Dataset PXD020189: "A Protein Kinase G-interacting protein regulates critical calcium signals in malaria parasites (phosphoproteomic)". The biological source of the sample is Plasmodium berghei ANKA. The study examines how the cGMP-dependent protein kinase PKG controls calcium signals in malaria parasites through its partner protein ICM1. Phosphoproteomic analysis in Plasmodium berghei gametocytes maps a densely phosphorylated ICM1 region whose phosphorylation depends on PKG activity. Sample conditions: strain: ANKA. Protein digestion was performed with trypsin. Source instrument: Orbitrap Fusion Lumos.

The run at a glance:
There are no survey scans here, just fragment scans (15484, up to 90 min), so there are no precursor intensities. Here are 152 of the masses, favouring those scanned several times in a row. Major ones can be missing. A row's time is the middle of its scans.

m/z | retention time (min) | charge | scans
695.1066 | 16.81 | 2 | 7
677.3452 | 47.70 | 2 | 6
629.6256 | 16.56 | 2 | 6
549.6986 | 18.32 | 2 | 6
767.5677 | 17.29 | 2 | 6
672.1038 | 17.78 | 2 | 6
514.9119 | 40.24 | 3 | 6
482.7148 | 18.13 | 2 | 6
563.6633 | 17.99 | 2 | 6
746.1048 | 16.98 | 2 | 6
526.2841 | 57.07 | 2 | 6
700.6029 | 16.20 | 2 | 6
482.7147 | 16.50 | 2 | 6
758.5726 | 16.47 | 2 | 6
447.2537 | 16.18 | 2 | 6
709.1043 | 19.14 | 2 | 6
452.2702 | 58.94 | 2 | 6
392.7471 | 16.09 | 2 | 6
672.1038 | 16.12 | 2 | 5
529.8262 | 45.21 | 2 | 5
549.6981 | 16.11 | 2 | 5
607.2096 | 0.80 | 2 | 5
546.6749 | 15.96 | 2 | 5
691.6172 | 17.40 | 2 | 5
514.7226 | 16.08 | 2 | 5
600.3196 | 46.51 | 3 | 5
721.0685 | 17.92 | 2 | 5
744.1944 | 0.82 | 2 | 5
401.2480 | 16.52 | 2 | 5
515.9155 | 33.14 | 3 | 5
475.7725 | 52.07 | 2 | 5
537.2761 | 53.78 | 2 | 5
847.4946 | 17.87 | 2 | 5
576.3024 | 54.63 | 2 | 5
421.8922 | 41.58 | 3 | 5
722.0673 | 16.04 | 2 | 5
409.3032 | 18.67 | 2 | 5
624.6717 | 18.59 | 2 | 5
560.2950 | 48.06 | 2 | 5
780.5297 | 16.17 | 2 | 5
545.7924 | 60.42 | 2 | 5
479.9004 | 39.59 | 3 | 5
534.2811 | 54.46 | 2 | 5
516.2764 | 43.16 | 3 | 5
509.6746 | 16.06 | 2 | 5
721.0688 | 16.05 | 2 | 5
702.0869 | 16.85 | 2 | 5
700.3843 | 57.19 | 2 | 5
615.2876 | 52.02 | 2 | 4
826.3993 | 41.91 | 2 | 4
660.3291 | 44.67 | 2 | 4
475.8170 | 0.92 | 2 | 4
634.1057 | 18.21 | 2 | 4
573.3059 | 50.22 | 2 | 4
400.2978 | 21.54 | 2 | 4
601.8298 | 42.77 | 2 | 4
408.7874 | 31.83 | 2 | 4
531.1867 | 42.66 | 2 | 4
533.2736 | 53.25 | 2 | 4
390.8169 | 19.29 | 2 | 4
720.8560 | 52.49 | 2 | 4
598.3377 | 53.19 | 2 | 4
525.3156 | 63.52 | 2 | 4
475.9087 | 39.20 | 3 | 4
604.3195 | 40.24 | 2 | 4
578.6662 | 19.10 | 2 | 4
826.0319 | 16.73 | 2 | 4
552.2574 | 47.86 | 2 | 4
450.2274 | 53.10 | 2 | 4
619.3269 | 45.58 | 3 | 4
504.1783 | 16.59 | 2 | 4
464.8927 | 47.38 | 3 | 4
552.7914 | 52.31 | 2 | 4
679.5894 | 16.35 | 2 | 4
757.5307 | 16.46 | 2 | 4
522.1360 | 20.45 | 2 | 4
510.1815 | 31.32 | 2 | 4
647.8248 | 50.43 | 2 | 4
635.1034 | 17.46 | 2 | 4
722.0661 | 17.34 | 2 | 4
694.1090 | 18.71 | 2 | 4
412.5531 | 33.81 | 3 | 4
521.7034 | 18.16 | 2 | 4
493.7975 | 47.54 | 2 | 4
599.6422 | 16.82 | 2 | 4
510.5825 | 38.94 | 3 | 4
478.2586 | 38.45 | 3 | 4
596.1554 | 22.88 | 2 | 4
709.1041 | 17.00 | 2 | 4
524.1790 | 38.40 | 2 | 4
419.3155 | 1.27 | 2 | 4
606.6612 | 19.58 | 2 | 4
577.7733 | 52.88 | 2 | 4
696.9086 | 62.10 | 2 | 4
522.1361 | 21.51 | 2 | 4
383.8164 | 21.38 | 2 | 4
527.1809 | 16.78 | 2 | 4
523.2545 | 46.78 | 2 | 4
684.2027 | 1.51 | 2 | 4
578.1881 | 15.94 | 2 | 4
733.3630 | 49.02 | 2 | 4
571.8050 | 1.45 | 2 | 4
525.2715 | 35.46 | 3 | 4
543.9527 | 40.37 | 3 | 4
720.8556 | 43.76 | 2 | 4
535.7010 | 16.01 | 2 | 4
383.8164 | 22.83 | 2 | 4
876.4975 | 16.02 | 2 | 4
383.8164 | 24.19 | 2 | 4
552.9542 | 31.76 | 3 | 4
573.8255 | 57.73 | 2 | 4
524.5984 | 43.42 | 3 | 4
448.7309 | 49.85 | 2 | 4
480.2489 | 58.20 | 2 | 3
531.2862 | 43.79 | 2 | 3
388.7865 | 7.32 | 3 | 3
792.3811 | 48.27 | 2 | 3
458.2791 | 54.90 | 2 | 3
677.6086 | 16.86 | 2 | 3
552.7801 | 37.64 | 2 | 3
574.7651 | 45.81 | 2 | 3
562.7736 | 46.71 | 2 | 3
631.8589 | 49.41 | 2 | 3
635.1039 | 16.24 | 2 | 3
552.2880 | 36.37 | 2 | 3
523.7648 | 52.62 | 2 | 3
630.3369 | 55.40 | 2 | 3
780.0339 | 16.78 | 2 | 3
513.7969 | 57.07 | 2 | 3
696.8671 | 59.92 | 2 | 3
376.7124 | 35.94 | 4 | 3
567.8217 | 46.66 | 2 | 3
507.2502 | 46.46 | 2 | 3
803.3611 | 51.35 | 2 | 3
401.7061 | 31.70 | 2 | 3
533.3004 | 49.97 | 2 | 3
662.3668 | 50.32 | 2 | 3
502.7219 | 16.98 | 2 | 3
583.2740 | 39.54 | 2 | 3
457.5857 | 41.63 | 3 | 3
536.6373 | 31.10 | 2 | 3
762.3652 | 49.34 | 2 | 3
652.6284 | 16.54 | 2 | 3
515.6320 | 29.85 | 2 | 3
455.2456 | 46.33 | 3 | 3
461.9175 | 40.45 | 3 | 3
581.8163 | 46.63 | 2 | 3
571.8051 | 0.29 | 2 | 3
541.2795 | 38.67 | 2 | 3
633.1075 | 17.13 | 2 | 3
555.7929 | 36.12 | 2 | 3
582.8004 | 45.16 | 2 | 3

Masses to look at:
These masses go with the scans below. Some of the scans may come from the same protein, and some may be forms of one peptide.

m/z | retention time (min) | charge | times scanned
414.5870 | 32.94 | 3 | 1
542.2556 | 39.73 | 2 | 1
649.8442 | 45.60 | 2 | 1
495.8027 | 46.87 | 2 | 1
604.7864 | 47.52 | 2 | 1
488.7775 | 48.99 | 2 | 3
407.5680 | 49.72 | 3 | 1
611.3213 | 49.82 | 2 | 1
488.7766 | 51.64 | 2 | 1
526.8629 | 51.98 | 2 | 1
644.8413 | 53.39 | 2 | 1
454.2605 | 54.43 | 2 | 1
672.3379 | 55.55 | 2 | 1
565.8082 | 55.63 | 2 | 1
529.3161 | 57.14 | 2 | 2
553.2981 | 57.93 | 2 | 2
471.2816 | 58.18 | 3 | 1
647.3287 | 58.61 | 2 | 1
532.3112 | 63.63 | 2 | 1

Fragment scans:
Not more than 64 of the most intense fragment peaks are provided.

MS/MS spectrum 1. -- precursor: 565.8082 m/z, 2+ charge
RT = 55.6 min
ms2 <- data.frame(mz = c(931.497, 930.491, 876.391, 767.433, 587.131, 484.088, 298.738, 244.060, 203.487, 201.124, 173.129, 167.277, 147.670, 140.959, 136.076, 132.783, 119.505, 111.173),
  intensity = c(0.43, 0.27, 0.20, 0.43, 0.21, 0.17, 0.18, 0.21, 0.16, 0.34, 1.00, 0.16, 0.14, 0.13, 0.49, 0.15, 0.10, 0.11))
Fragment annotation: 173.129 -> a2, 136.076 -> imm Y, 767.433 -> y7, 201.124 -> b2, 930.491 -> y8
Best match: SLYSSIYIGK
Est. probability: 0.60
Source protein: Uncharacterized protein (PBANKA_1235500, A0A509ANM9), if the peptide is right

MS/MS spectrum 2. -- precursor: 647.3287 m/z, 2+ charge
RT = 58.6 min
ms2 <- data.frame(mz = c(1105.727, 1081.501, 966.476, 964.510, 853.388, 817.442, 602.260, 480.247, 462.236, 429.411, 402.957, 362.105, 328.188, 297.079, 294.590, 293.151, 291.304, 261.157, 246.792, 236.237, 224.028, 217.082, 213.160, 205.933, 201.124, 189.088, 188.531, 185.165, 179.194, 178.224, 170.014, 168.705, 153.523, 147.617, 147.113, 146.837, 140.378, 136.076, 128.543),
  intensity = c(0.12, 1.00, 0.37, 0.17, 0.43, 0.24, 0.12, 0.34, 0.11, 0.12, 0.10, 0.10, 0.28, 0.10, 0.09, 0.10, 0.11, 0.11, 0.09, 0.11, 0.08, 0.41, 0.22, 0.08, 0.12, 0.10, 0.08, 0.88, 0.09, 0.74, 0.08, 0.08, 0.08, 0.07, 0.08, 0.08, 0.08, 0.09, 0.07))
Fragment annotation: 1081.501 -> y9, 185.165 -> a2, 853.388 -> y7, 966.476 -> y8, 480.247 -> y4, 328.188 -> b3, 213.160 -> b2, 462.236 -> y4-H2O, 147.113 -> y1
Best match: VIDLC[Carbamidomethyl]NVGFEK
Est. probability: 0.99
Source protein: DNA repair protein rhp16, putative (PBANKA_1463700, A0A509AWK1)

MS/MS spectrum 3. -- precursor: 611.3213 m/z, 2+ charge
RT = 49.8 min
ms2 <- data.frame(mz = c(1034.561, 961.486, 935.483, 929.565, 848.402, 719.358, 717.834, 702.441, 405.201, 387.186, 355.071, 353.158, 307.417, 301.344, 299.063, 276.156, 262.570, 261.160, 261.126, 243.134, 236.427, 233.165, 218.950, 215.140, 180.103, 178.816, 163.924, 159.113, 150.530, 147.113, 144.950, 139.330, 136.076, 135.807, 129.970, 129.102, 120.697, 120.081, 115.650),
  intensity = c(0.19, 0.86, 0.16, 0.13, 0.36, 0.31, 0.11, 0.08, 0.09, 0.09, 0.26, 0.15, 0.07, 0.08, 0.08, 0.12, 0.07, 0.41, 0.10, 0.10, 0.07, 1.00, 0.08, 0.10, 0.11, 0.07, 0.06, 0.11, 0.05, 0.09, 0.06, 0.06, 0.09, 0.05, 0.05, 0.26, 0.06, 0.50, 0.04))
Fragment annotation: 233.165 -> a2, 961.486 -> y8, 120.081 -> imm F, 261.160 -> b2, 848.402 -> y7, 719.358 -> y6, 129.102 -> y1-H2O, 276.156 -> y2, 215.140 -> internal IE-CO, 243.134 -> internal IE, 405.201 -> y3, 387.186 -> y3-H2O, 147.113 -> y1
Best match: FIIENTVEEK
Est. probability: 0.99
Source protein: DNA repair protein rhp16, putative (PBANKA_1463700, A0A509AWK1)

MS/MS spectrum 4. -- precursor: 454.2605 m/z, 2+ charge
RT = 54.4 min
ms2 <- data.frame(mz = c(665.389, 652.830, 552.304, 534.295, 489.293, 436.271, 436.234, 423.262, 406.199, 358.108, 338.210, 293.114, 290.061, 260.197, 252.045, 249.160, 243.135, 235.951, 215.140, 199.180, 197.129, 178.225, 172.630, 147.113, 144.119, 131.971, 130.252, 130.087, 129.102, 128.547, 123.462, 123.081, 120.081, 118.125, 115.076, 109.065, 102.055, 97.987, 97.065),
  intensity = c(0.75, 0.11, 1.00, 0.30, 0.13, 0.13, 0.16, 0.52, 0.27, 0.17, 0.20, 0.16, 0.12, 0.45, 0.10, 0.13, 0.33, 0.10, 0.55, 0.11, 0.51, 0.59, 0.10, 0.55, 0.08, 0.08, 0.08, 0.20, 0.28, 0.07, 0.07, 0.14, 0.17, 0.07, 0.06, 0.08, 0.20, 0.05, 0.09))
Fragment annotation: 552.304 -> y4, 665.389 -> y5, 147.113 -> y1, 215.140 -> a2, 423.262 -> y3, 260.197 -> y2, 243.135 -> b2, 534.295 -> y4-H2O, 129.102 -> y1-H2O, 406.199 -> internal IEY, 130.087 -> y1-NH3, 338.210 -> b3-H2O, 102.055 -> a1, 293.114 -> internal EY
Best match: ELIEYLK
Est. probability: 0.95
Source protein: Uncharacterized protein (PBANKA_1235500, A0A509ANM9)

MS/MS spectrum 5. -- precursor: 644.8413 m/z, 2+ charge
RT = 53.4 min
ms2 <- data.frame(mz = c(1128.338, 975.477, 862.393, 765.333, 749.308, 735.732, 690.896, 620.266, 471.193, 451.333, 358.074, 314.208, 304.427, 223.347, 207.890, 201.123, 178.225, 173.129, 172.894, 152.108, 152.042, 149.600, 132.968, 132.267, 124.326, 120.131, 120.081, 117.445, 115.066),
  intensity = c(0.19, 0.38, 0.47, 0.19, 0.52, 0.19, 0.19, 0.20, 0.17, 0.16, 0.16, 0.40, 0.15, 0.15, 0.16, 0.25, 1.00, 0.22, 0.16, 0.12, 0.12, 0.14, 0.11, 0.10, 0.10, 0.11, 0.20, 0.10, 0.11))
Fragment annotation: 749.308 -> y6, 862.393 -> y7, 314.208 -> b3, 975.477 -> y8, 201.123 -> b2, 173.129 -> a2, 620.266 -> y5
Best match: SIILIESDENR
Est. probability: 0.99
Source protein: DNA repair protein rhp16, putative (PBANKA_1463700, A0A509AWK1)

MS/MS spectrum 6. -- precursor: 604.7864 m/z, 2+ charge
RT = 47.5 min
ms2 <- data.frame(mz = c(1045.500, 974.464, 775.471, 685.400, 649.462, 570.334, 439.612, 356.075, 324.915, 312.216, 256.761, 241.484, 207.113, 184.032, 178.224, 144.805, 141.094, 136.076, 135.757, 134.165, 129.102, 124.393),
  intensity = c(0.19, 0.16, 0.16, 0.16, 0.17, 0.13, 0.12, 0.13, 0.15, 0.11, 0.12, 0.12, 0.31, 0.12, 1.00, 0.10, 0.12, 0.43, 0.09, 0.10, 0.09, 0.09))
Fragment annotation: 136.076 -> imm Y, 207.113 -> a2, 1045.500 -> y8, 974.464 -> y7, 685.400 -> y5, 129.102 -> y1-H2O
Best match: YAC[Carbamidomethyl]EIVYYK
Est. probability: 0.90
Source protein: Uncharacterized protein (PBANKA_1235500, A0A509ANM9)

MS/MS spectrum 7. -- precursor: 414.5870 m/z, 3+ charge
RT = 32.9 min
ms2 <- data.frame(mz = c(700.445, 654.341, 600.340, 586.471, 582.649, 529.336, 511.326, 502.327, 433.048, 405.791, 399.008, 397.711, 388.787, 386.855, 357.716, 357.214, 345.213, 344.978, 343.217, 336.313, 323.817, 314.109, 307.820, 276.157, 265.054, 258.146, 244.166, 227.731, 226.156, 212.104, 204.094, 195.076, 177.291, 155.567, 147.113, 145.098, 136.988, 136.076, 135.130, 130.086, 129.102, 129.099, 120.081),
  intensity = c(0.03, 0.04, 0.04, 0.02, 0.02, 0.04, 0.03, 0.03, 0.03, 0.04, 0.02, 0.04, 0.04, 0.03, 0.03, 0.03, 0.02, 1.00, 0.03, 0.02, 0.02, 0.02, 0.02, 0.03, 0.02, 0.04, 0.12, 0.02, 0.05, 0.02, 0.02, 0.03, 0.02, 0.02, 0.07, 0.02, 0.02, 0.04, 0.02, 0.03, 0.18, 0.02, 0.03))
Fragment annotation: 129.102 -> y1-H2O, 244.166 -> y2, 147.113 -> y1, 226.156 -> y2-H2O, 600.340 -> b5, 529.336 -> y5, 130.086 -> y1-NH3, 511.326 -> y5-H2O, 357.214 -> b6++, 345.213 -> y3
Best match: LKKDDIALTPK
Est. probability: 0.99
Source protein: DNA repair protein rhp16, putative (PBANKA_1463700, A0A509AWK1)

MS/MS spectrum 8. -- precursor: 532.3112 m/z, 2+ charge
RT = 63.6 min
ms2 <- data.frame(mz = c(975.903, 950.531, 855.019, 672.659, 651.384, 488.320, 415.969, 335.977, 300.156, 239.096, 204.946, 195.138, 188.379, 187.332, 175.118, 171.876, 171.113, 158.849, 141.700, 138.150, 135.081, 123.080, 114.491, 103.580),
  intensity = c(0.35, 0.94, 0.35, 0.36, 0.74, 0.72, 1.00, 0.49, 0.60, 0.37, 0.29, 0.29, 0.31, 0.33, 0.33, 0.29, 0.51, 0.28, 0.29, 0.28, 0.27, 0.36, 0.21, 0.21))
Fragment annotation: 950.531 -> y8, 651.384 -> y5, 488.320 -> y4, 300.156 -> b3, 171.113 -> b2, 175.118 -> y1
Best match: IGELYSLIR
Est. probability: 0.99
Source protein: DNA repair protein rhp16, putative (PBANKA_1463700, A0A509AWK1)

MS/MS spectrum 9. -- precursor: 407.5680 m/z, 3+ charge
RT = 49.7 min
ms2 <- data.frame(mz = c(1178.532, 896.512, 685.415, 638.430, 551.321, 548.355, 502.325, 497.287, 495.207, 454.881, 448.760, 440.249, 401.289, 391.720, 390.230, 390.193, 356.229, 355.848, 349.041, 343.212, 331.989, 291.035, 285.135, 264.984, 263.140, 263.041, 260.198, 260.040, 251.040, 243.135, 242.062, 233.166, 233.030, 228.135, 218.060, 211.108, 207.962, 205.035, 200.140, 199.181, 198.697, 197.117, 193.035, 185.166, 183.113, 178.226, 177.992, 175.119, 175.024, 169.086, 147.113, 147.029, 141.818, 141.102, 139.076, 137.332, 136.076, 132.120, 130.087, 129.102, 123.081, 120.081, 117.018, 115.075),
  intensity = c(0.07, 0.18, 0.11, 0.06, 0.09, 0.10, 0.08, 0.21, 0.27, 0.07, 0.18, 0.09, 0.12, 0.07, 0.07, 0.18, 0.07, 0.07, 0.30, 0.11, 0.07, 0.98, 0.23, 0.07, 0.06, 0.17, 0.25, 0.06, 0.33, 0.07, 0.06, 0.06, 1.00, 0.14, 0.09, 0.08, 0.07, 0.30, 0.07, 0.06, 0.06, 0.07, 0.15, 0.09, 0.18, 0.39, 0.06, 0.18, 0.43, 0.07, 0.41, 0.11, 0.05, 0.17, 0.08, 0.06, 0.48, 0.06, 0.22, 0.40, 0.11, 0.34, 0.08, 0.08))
Fragment annotation: 120.081 -> imm F, 497.287 -> y8++, 448.760 -> y7++, 175.119 -> y1, 896.512 -> y7, 228.135 -> b2, 401.289 -> y3, 343.212 -> y5++, 685.415 -> y5, 548.355 -> y4, 440.249 -> y7-NH3++, 211.108 -> b2-NH3, 200.140 -> a2, 391.720 -> y6-NH3++
Best match: INPPNHFLLR
Est. probability: 0.99
Source protein: Cg1 protein, putative (PBANKA_1219600, A0A509AQT4)

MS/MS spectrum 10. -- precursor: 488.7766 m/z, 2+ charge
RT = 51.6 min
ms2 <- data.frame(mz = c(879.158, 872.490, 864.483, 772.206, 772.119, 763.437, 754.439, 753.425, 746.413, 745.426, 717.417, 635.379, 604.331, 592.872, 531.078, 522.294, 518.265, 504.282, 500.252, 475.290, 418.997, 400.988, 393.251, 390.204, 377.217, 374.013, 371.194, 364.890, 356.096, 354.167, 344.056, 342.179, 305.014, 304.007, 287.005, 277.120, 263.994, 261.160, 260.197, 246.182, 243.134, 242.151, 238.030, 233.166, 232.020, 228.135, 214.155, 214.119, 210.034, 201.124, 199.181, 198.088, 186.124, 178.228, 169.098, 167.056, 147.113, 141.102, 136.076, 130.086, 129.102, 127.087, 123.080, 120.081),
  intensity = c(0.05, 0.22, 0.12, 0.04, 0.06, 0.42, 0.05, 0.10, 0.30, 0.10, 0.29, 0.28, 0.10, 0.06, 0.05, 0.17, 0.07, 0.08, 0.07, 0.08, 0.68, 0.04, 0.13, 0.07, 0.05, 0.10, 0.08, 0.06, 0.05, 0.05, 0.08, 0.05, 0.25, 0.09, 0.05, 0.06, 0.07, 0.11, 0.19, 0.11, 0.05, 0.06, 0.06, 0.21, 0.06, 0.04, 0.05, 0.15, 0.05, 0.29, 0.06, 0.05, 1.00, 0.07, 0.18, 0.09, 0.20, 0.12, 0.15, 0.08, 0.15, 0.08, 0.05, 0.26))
Fragment annotation: 186.124 -> a2, 763.437 -> y6, 746.413 -> y6-NH3, 635.379 -> y5, 120.081 -> imm F, 147.113 -> y1, 522.294 -> y4, 214.119 -> b2, 129.102 -> y1-H2O, 393.251 -> y3, 246.182 -> y2, 745.426 -> y6-H2O, 130.086 -> y1-NH3, 504.282 -> y4-H2O, 371.194 -> internal QIE, 390.204 -> internal IEF, 518.265 -> internal QIEF, 342.179 -> b3
Best match: NVQIEFVK
Est. probability: 0.99
Source protein: Uncharacterized protein (PBANKA_1235500, A0A509ANM9)

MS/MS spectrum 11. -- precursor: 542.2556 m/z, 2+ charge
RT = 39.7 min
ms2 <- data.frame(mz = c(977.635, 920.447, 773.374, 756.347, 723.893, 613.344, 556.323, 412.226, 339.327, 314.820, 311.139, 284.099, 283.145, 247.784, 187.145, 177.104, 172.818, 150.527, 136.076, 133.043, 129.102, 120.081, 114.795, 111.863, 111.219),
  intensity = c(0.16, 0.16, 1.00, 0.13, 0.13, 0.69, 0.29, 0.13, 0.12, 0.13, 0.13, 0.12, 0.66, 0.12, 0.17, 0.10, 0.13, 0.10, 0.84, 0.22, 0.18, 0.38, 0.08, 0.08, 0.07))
Fragment annotation: 773.374 -> y7, 136.076 -> imm Y, 613.344 -> y6, 283.145 -> a2, 120.081 -> imm F, 556.323 -> y5, 133.043 -> imm C(cam), 920.447 -> y8, 311.139 -> b2, 756.347 -> y7-NH3
Best match: YFC[Carbamidomethyl]GPNAVR
Est. probability: 0.99
Source protein: DNA repair protein rhp16, putative (PBANKA_1463700, A0A509AWK1)

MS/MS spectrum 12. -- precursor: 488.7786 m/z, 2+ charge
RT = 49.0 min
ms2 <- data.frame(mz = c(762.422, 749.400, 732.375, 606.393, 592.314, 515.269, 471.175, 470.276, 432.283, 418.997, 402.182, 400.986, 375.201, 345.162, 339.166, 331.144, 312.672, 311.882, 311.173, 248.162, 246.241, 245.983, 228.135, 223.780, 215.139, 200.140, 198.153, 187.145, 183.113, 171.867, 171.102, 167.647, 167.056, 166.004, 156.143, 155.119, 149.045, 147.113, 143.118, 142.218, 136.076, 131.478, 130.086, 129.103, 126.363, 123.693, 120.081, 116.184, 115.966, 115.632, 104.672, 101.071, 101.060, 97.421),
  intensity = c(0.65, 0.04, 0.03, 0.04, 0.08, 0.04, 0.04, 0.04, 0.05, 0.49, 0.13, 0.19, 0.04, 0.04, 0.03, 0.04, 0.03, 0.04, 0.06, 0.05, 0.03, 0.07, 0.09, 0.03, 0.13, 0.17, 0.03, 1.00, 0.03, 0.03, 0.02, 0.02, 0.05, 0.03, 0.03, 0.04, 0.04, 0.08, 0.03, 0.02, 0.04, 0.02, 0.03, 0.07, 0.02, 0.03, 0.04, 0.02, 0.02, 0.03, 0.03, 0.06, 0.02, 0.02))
Fragment annotation: 187.145 -> a2, 762.422 -> y7, 215.139 -> b2, 402.182 -> internal GIC[Carbamidomethyl]A, 147.113 -> y1, 592.314 -> y5, 129.103 -> y1-H2O, 432.283 -> y4, 248.162 -> y2, 345.162 -> internal IC[Carbamidomethyl]A, 331.144 -> internal GIC[Carbamidomethyl], 130.086 -> y1-NH3
Best match: TIGIC[Carbamidomethyl]AITK
Est. probability: 0.98
Source protein: DNA repair protein rhp16, putative (PBANKA_1463700, A0A509AWK1)

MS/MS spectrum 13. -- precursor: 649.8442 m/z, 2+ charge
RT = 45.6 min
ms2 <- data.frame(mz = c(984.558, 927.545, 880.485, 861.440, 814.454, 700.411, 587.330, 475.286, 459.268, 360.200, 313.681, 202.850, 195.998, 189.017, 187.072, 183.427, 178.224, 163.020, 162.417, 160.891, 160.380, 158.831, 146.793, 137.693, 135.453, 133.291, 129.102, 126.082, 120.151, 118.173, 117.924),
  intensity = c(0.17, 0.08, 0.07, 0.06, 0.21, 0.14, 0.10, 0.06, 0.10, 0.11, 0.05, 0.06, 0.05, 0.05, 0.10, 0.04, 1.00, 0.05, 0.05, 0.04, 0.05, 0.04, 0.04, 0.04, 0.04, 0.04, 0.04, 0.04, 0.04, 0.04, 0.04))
Fragment annotation: 814.454 -> y7, 984.558 -> y9, 700.411 -> y6, 360.200 -> y3, 587.330 -> y5, 459.268 -> y4, 927.545 -> y8
Best match: AGGEGLNLQVANR
Est. probability: 0.99
Source protein: DNA repair protein rhp16, putative (PBANKA_1463700, A0A509AWK1)

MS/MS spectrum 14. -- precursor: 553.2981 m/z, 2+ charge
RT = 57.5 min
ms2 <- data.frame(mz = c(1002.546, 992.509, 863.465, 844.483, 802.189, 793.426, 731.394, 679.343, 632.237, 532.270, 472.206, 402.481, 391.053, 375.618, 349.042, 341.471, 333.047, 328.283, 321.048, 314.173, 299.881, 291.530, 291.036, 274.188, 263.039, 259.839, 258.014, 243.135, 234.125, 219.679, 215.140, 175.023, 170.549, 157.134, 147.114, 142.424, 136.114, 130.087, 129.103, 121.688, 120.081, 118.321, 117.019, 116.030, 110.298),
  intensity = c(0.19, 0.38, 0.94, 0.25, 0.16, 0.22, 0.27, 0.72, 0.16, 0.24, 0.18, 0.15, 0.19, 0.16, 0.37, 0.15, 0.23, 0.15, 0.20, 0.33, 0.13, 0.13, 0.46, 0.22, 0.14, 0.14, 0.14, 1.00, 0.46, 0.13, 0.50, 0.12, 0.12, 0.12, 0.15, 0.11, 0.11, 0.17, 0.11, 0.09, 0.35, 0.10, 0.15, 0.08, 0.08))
Fragment annotation: 243.135 -> b2, 863.465 -> y7, 679.343 -> y5, 215.140 -> a2, 992.509 -> y8, 120.081 -> imm F, 314.173 -> b3, 532.270 -> y4, 274.188 -> y2
Best match: IEAIFEEVR
Est. probability: 0.99
Source protein: DNA repair protein rhp16, putative (PBANKA_1463700, A0A509AWK1)

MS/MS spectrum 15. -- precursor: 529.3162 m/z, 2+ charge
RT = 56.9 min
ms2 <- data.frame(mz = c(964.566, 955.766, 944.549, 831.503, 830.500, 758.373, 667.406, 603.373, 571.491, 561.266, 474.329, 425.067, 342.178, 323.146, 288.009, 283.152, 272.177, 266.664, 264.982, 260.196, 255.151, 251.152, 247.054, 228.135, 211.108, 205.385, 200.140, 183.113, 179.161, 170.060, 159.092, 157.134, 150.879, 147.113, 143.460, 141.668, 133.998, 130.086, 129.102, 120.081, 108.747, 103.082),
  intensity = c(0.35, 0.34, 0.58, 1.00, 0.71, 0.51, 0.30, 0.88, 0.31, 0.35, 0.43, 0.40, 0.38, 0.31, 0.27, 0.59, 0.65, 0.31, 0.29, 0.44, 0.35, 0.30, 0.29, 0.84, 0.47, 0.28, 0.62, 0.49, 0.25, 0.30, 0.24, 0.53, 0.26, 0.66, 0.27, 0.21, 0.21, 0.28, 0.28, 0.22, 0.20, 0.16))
Fragment annotation: 603.373 -> y5, 228.135 -> b2, 830.500 -> y7, 147.113 -> y1, 200.140 -> a2, 944.549 -> y8, 211.108 -> b2-NH3, 260.196 -> y2, 474.329 -> y4, 342.178 -> b3, 129.102 -> y1-H2O, 130.086 -> y1-NH3
Best match: LNNLETILK
Est. probability: 0.99
Source protein: Rhoptry protein (PBANKA_1330300, A0A509AQ27)

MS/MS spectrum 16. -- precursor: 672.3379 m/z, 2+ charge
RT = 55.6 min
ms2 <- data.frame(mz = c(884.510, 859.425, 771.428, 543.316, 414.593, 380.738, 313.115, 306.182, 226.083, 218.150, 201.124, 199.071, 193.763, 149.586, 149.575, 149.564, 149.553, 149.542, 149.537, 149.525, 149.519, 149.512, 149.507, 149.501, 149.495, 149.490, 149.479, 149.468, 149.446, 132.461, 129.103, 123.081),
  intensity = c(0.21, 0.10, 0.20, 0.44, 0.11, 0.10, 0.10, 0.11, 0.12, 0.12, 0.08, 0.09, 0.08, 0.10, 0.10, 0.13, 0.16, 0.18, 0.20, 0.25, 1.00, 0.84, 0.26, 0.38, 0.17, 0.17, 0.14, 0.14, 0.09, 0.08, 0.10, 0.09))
Fragment annotation: 543.316 -> y5, 884.510 -> y8, 771.428 -> y7, 226.083 -> b2-H2O, 218.150 -> y2, 313.115 -> b3-H2O, 129.103 -> y1-H2O, 201.124 -> y2-NH3
Best match: ENSELDIPLDAK
Est. probability: 0.90
Source protein: Uncharacterized protein (PBANKA_1235500, A0A509ANM9)

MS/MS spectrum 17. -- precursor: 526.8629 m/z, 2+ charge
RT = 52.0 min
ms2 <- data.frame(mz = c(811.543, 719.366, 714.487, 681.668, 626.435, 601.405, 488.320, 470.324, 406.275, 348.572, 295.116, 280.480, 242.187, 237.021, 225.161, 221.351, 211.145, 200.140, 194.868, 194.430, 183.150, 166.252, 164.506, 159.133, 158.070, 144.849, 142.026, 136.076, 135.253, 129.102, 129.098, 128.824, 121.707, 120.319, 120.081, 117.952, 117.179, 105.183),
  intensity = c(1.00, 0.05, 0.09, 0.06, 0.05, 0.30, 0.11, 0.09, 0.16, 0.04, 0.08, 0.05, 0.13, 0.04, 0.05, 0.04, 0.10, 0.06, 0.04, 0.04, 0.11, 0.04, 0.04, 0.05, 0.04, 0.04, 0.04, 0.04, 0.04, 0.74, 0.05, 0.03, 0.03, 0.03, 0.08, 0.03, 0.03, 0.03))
Fragment annotation: 811.543 -> y7, 601.405 -> y5, 406.275 -> y7++, 242.187 -> b2, 183.150 -> internal PL-CO, 488.320 -> y4, 211.145 -> internal PL, 714.487 -> y6, 470.324 -> y8++, 225.161 -> b2-NH3
Best match: LKPLIVTIR
Est. probability: 0.95
Source protein: DNA repair protein rhp16, putative (PBANKA_1463700, A0A509AWK1)

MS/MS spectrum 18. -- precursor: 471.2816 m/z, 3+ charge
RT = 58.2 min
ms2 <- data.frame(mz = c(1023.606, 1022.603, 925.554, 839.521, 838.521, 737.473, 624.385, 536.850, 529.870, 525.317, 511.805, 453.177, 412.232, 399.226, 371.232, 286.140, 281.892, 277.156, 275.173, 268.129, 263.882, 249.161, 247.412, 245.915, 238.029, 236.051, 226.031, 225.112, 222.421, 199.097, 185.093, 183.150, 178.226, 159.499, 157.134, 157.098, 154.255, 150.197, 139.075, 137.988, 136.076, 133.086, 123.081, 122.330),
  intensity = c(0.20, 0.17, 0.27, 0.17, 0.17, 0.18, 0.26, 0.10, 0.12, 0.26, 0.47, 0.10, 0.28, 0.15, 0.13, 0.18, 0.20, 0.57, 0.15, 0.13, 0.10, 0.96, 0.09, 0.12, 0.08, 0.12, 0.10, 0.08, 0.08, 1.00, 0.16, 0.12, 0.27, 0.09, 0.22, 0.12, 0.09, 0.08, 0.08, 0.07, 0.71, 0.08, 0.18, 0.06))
Fragment annotation: 249.161 -> a2, 136.076 -> imm Y, 277.156 -> b2, 511.805 -> y9++, 412.232 -> y3, 925.554 -> y8, 525.317 -> y4, 624.385 -> y5, 1023.606 -> y9 iso1, 286.140 -> internal PST, 737.473 -> y6, 839.521 -> y7 iso1, 1022.603 -> y9, 838.521 -> y7, 185.093 -> internal PS, 275.173 -> y2, 399.226 -> internal LPST, 268.129 -> internal PST-H2O, 157.098 -> internal PS-CO
Best match: LYLPSTLVIHQK
Est. probability: 0.99
Source protein: DNA repair protein rhp16, putative (PBANKA_1463700, A0A509AWK1)

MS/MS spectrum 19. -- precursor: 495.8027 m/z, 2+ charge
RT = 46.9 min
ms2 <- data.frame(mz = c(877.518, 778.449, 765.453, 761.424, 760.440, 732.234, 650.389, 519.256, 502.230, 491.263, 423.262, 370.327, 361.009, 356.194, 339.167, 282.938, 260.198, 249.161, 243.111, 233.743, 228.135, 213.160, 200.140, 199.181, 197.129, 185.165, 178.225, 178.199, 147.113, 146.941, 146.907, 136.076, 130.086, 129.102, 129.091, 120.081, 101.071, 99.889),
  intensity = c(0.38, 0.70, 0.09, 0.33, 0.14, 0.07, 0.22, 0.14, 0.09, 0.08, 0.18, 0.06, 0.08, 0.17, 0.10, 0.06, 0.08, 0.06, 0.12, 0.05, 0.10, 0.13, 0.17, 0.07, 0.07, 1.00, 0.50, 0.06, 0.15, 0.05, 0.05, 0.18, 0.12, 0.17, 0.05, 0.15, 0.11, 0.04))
Fragment annotation: 185.165 -> a2, 778.449 -> y6, 877.518 -> y7, 761.424 -> y6-NH3, 650.389 -> y5, 423.262 -> y3, 136.076 -> imm Y, 200.140 -> internal VQ-CO, 129.102 -> y1-H2O, 356.194 -> internal QNL, 147.113 -> y1, 519.256 -> internal QNLY, 213.160 -> b2, 243.111 -> internal QN, 130.086 -> y1-NH3, 101.071 -> imm Q, 228.135 -> internal VQ, 260.198 -> y2
Best match: IVQNLYIK
Est. probability: 0.99
Source protein: Uncharacterized protein (PBANKA_1235500, A0A509ANM9)

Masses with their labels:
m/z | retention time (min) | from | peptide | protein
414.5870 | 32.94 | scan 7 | LKKDDIALTPK | DNA repair protein rhp16, putative (A0A509AWK1)
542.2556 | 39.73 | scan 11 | YFC[Carbamidomethyl]GPNAVR | DNA repair protein rhp16, putative (A0A509AWK1)
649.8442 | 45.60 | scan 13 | AGGEGLNLQVANR | DNA repair protein rhp16, putative (A0A509AWK1)
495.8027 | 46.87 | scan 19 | IVQNLYIK | Uncharacterized protein (A0A509ANM9)
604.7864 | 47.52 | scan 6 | YAC[Carbamidomethyl]EIVYYK | Uncharacterized protein (A0A509ANM9)
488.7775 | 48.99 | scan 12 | TIGIC[Carbamidomethyl]AITK | DNA repair protein rhp16, putative (A0A509AWK1)
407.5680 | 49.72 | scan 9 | INPPNHFLLR | Cg1 protein, putative (A0A509AQT4)
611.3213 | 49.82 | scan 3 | FIIENTVEEK | DNA repair protein rhp16, putative (A0A509AWK1)
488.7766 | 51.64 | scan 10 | NVQIEFVK | Uncharacterized protein (A0A509ANM9)
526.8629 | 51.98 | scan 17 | LKPLIVTIR | DNA repair protein rhp16, putative (A0A509AWK1)
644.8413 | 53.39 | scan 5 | SIILIESDENR | DNA repair protein rhp16, putative (A0A509AWK1)
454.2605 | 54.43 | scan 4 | ELIEYLK | Uncharacterized protein (A0A509ANM9)
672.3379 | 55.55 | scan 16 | ENSELDIPLDAK | Uncharacterized protein (A0A509ANM9)
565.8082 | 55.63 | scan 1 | SLYSSIYIGK (uncertain) | Uncharacterized protein (A0A509ANM9), if the peptide is right
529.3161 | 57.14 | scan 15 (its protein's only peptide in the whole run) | LNNLETILK | Rhoptry protein (A0A509AQ27) (rests on one peptide)
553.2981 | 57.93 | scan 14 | IEAIFEEVR | DNA repair protein rhp16, putative (A0A509AWK1)
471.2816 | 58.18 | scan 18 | LYLPSTLVIHQK | DNA repair protein rhp16, putative (A0A509AWK1)
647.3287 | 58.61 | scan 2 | VIDLC[Carbamidomethyl]NVGFEK | DNA repair protein rhp16, putative (A0A509AWK1)
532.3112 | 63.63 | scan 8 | IGELYSLIR | DNA repair protein rhp16, putative (A0A509AWK1)

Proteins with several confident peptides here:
- Scans 2, 3, 5, 7, 8, 11, 12, 13, 14, 17 and 18: 11 peptides of DNA repair protein rhp16, putative (PBANKA_1463700, A0A509AWK1). These scans cover residues 44-54, 335-345, 472-492, 605-615, 801-809, 1008-1016, 1109-1117, 1384-1392, 1460-1472 and 1506-1515 of its 1552 residues.
- Scans 4, 6, 10, 16 and 19: 5 peptides of Uncharacterized protein (PBANKA_1235500, A0A509ANM9). These scans cover residues 382-388, 629-636, 969-980, 1170-1178 and 1305-1312 of its 1731 residues. Scan 1 may belong here too.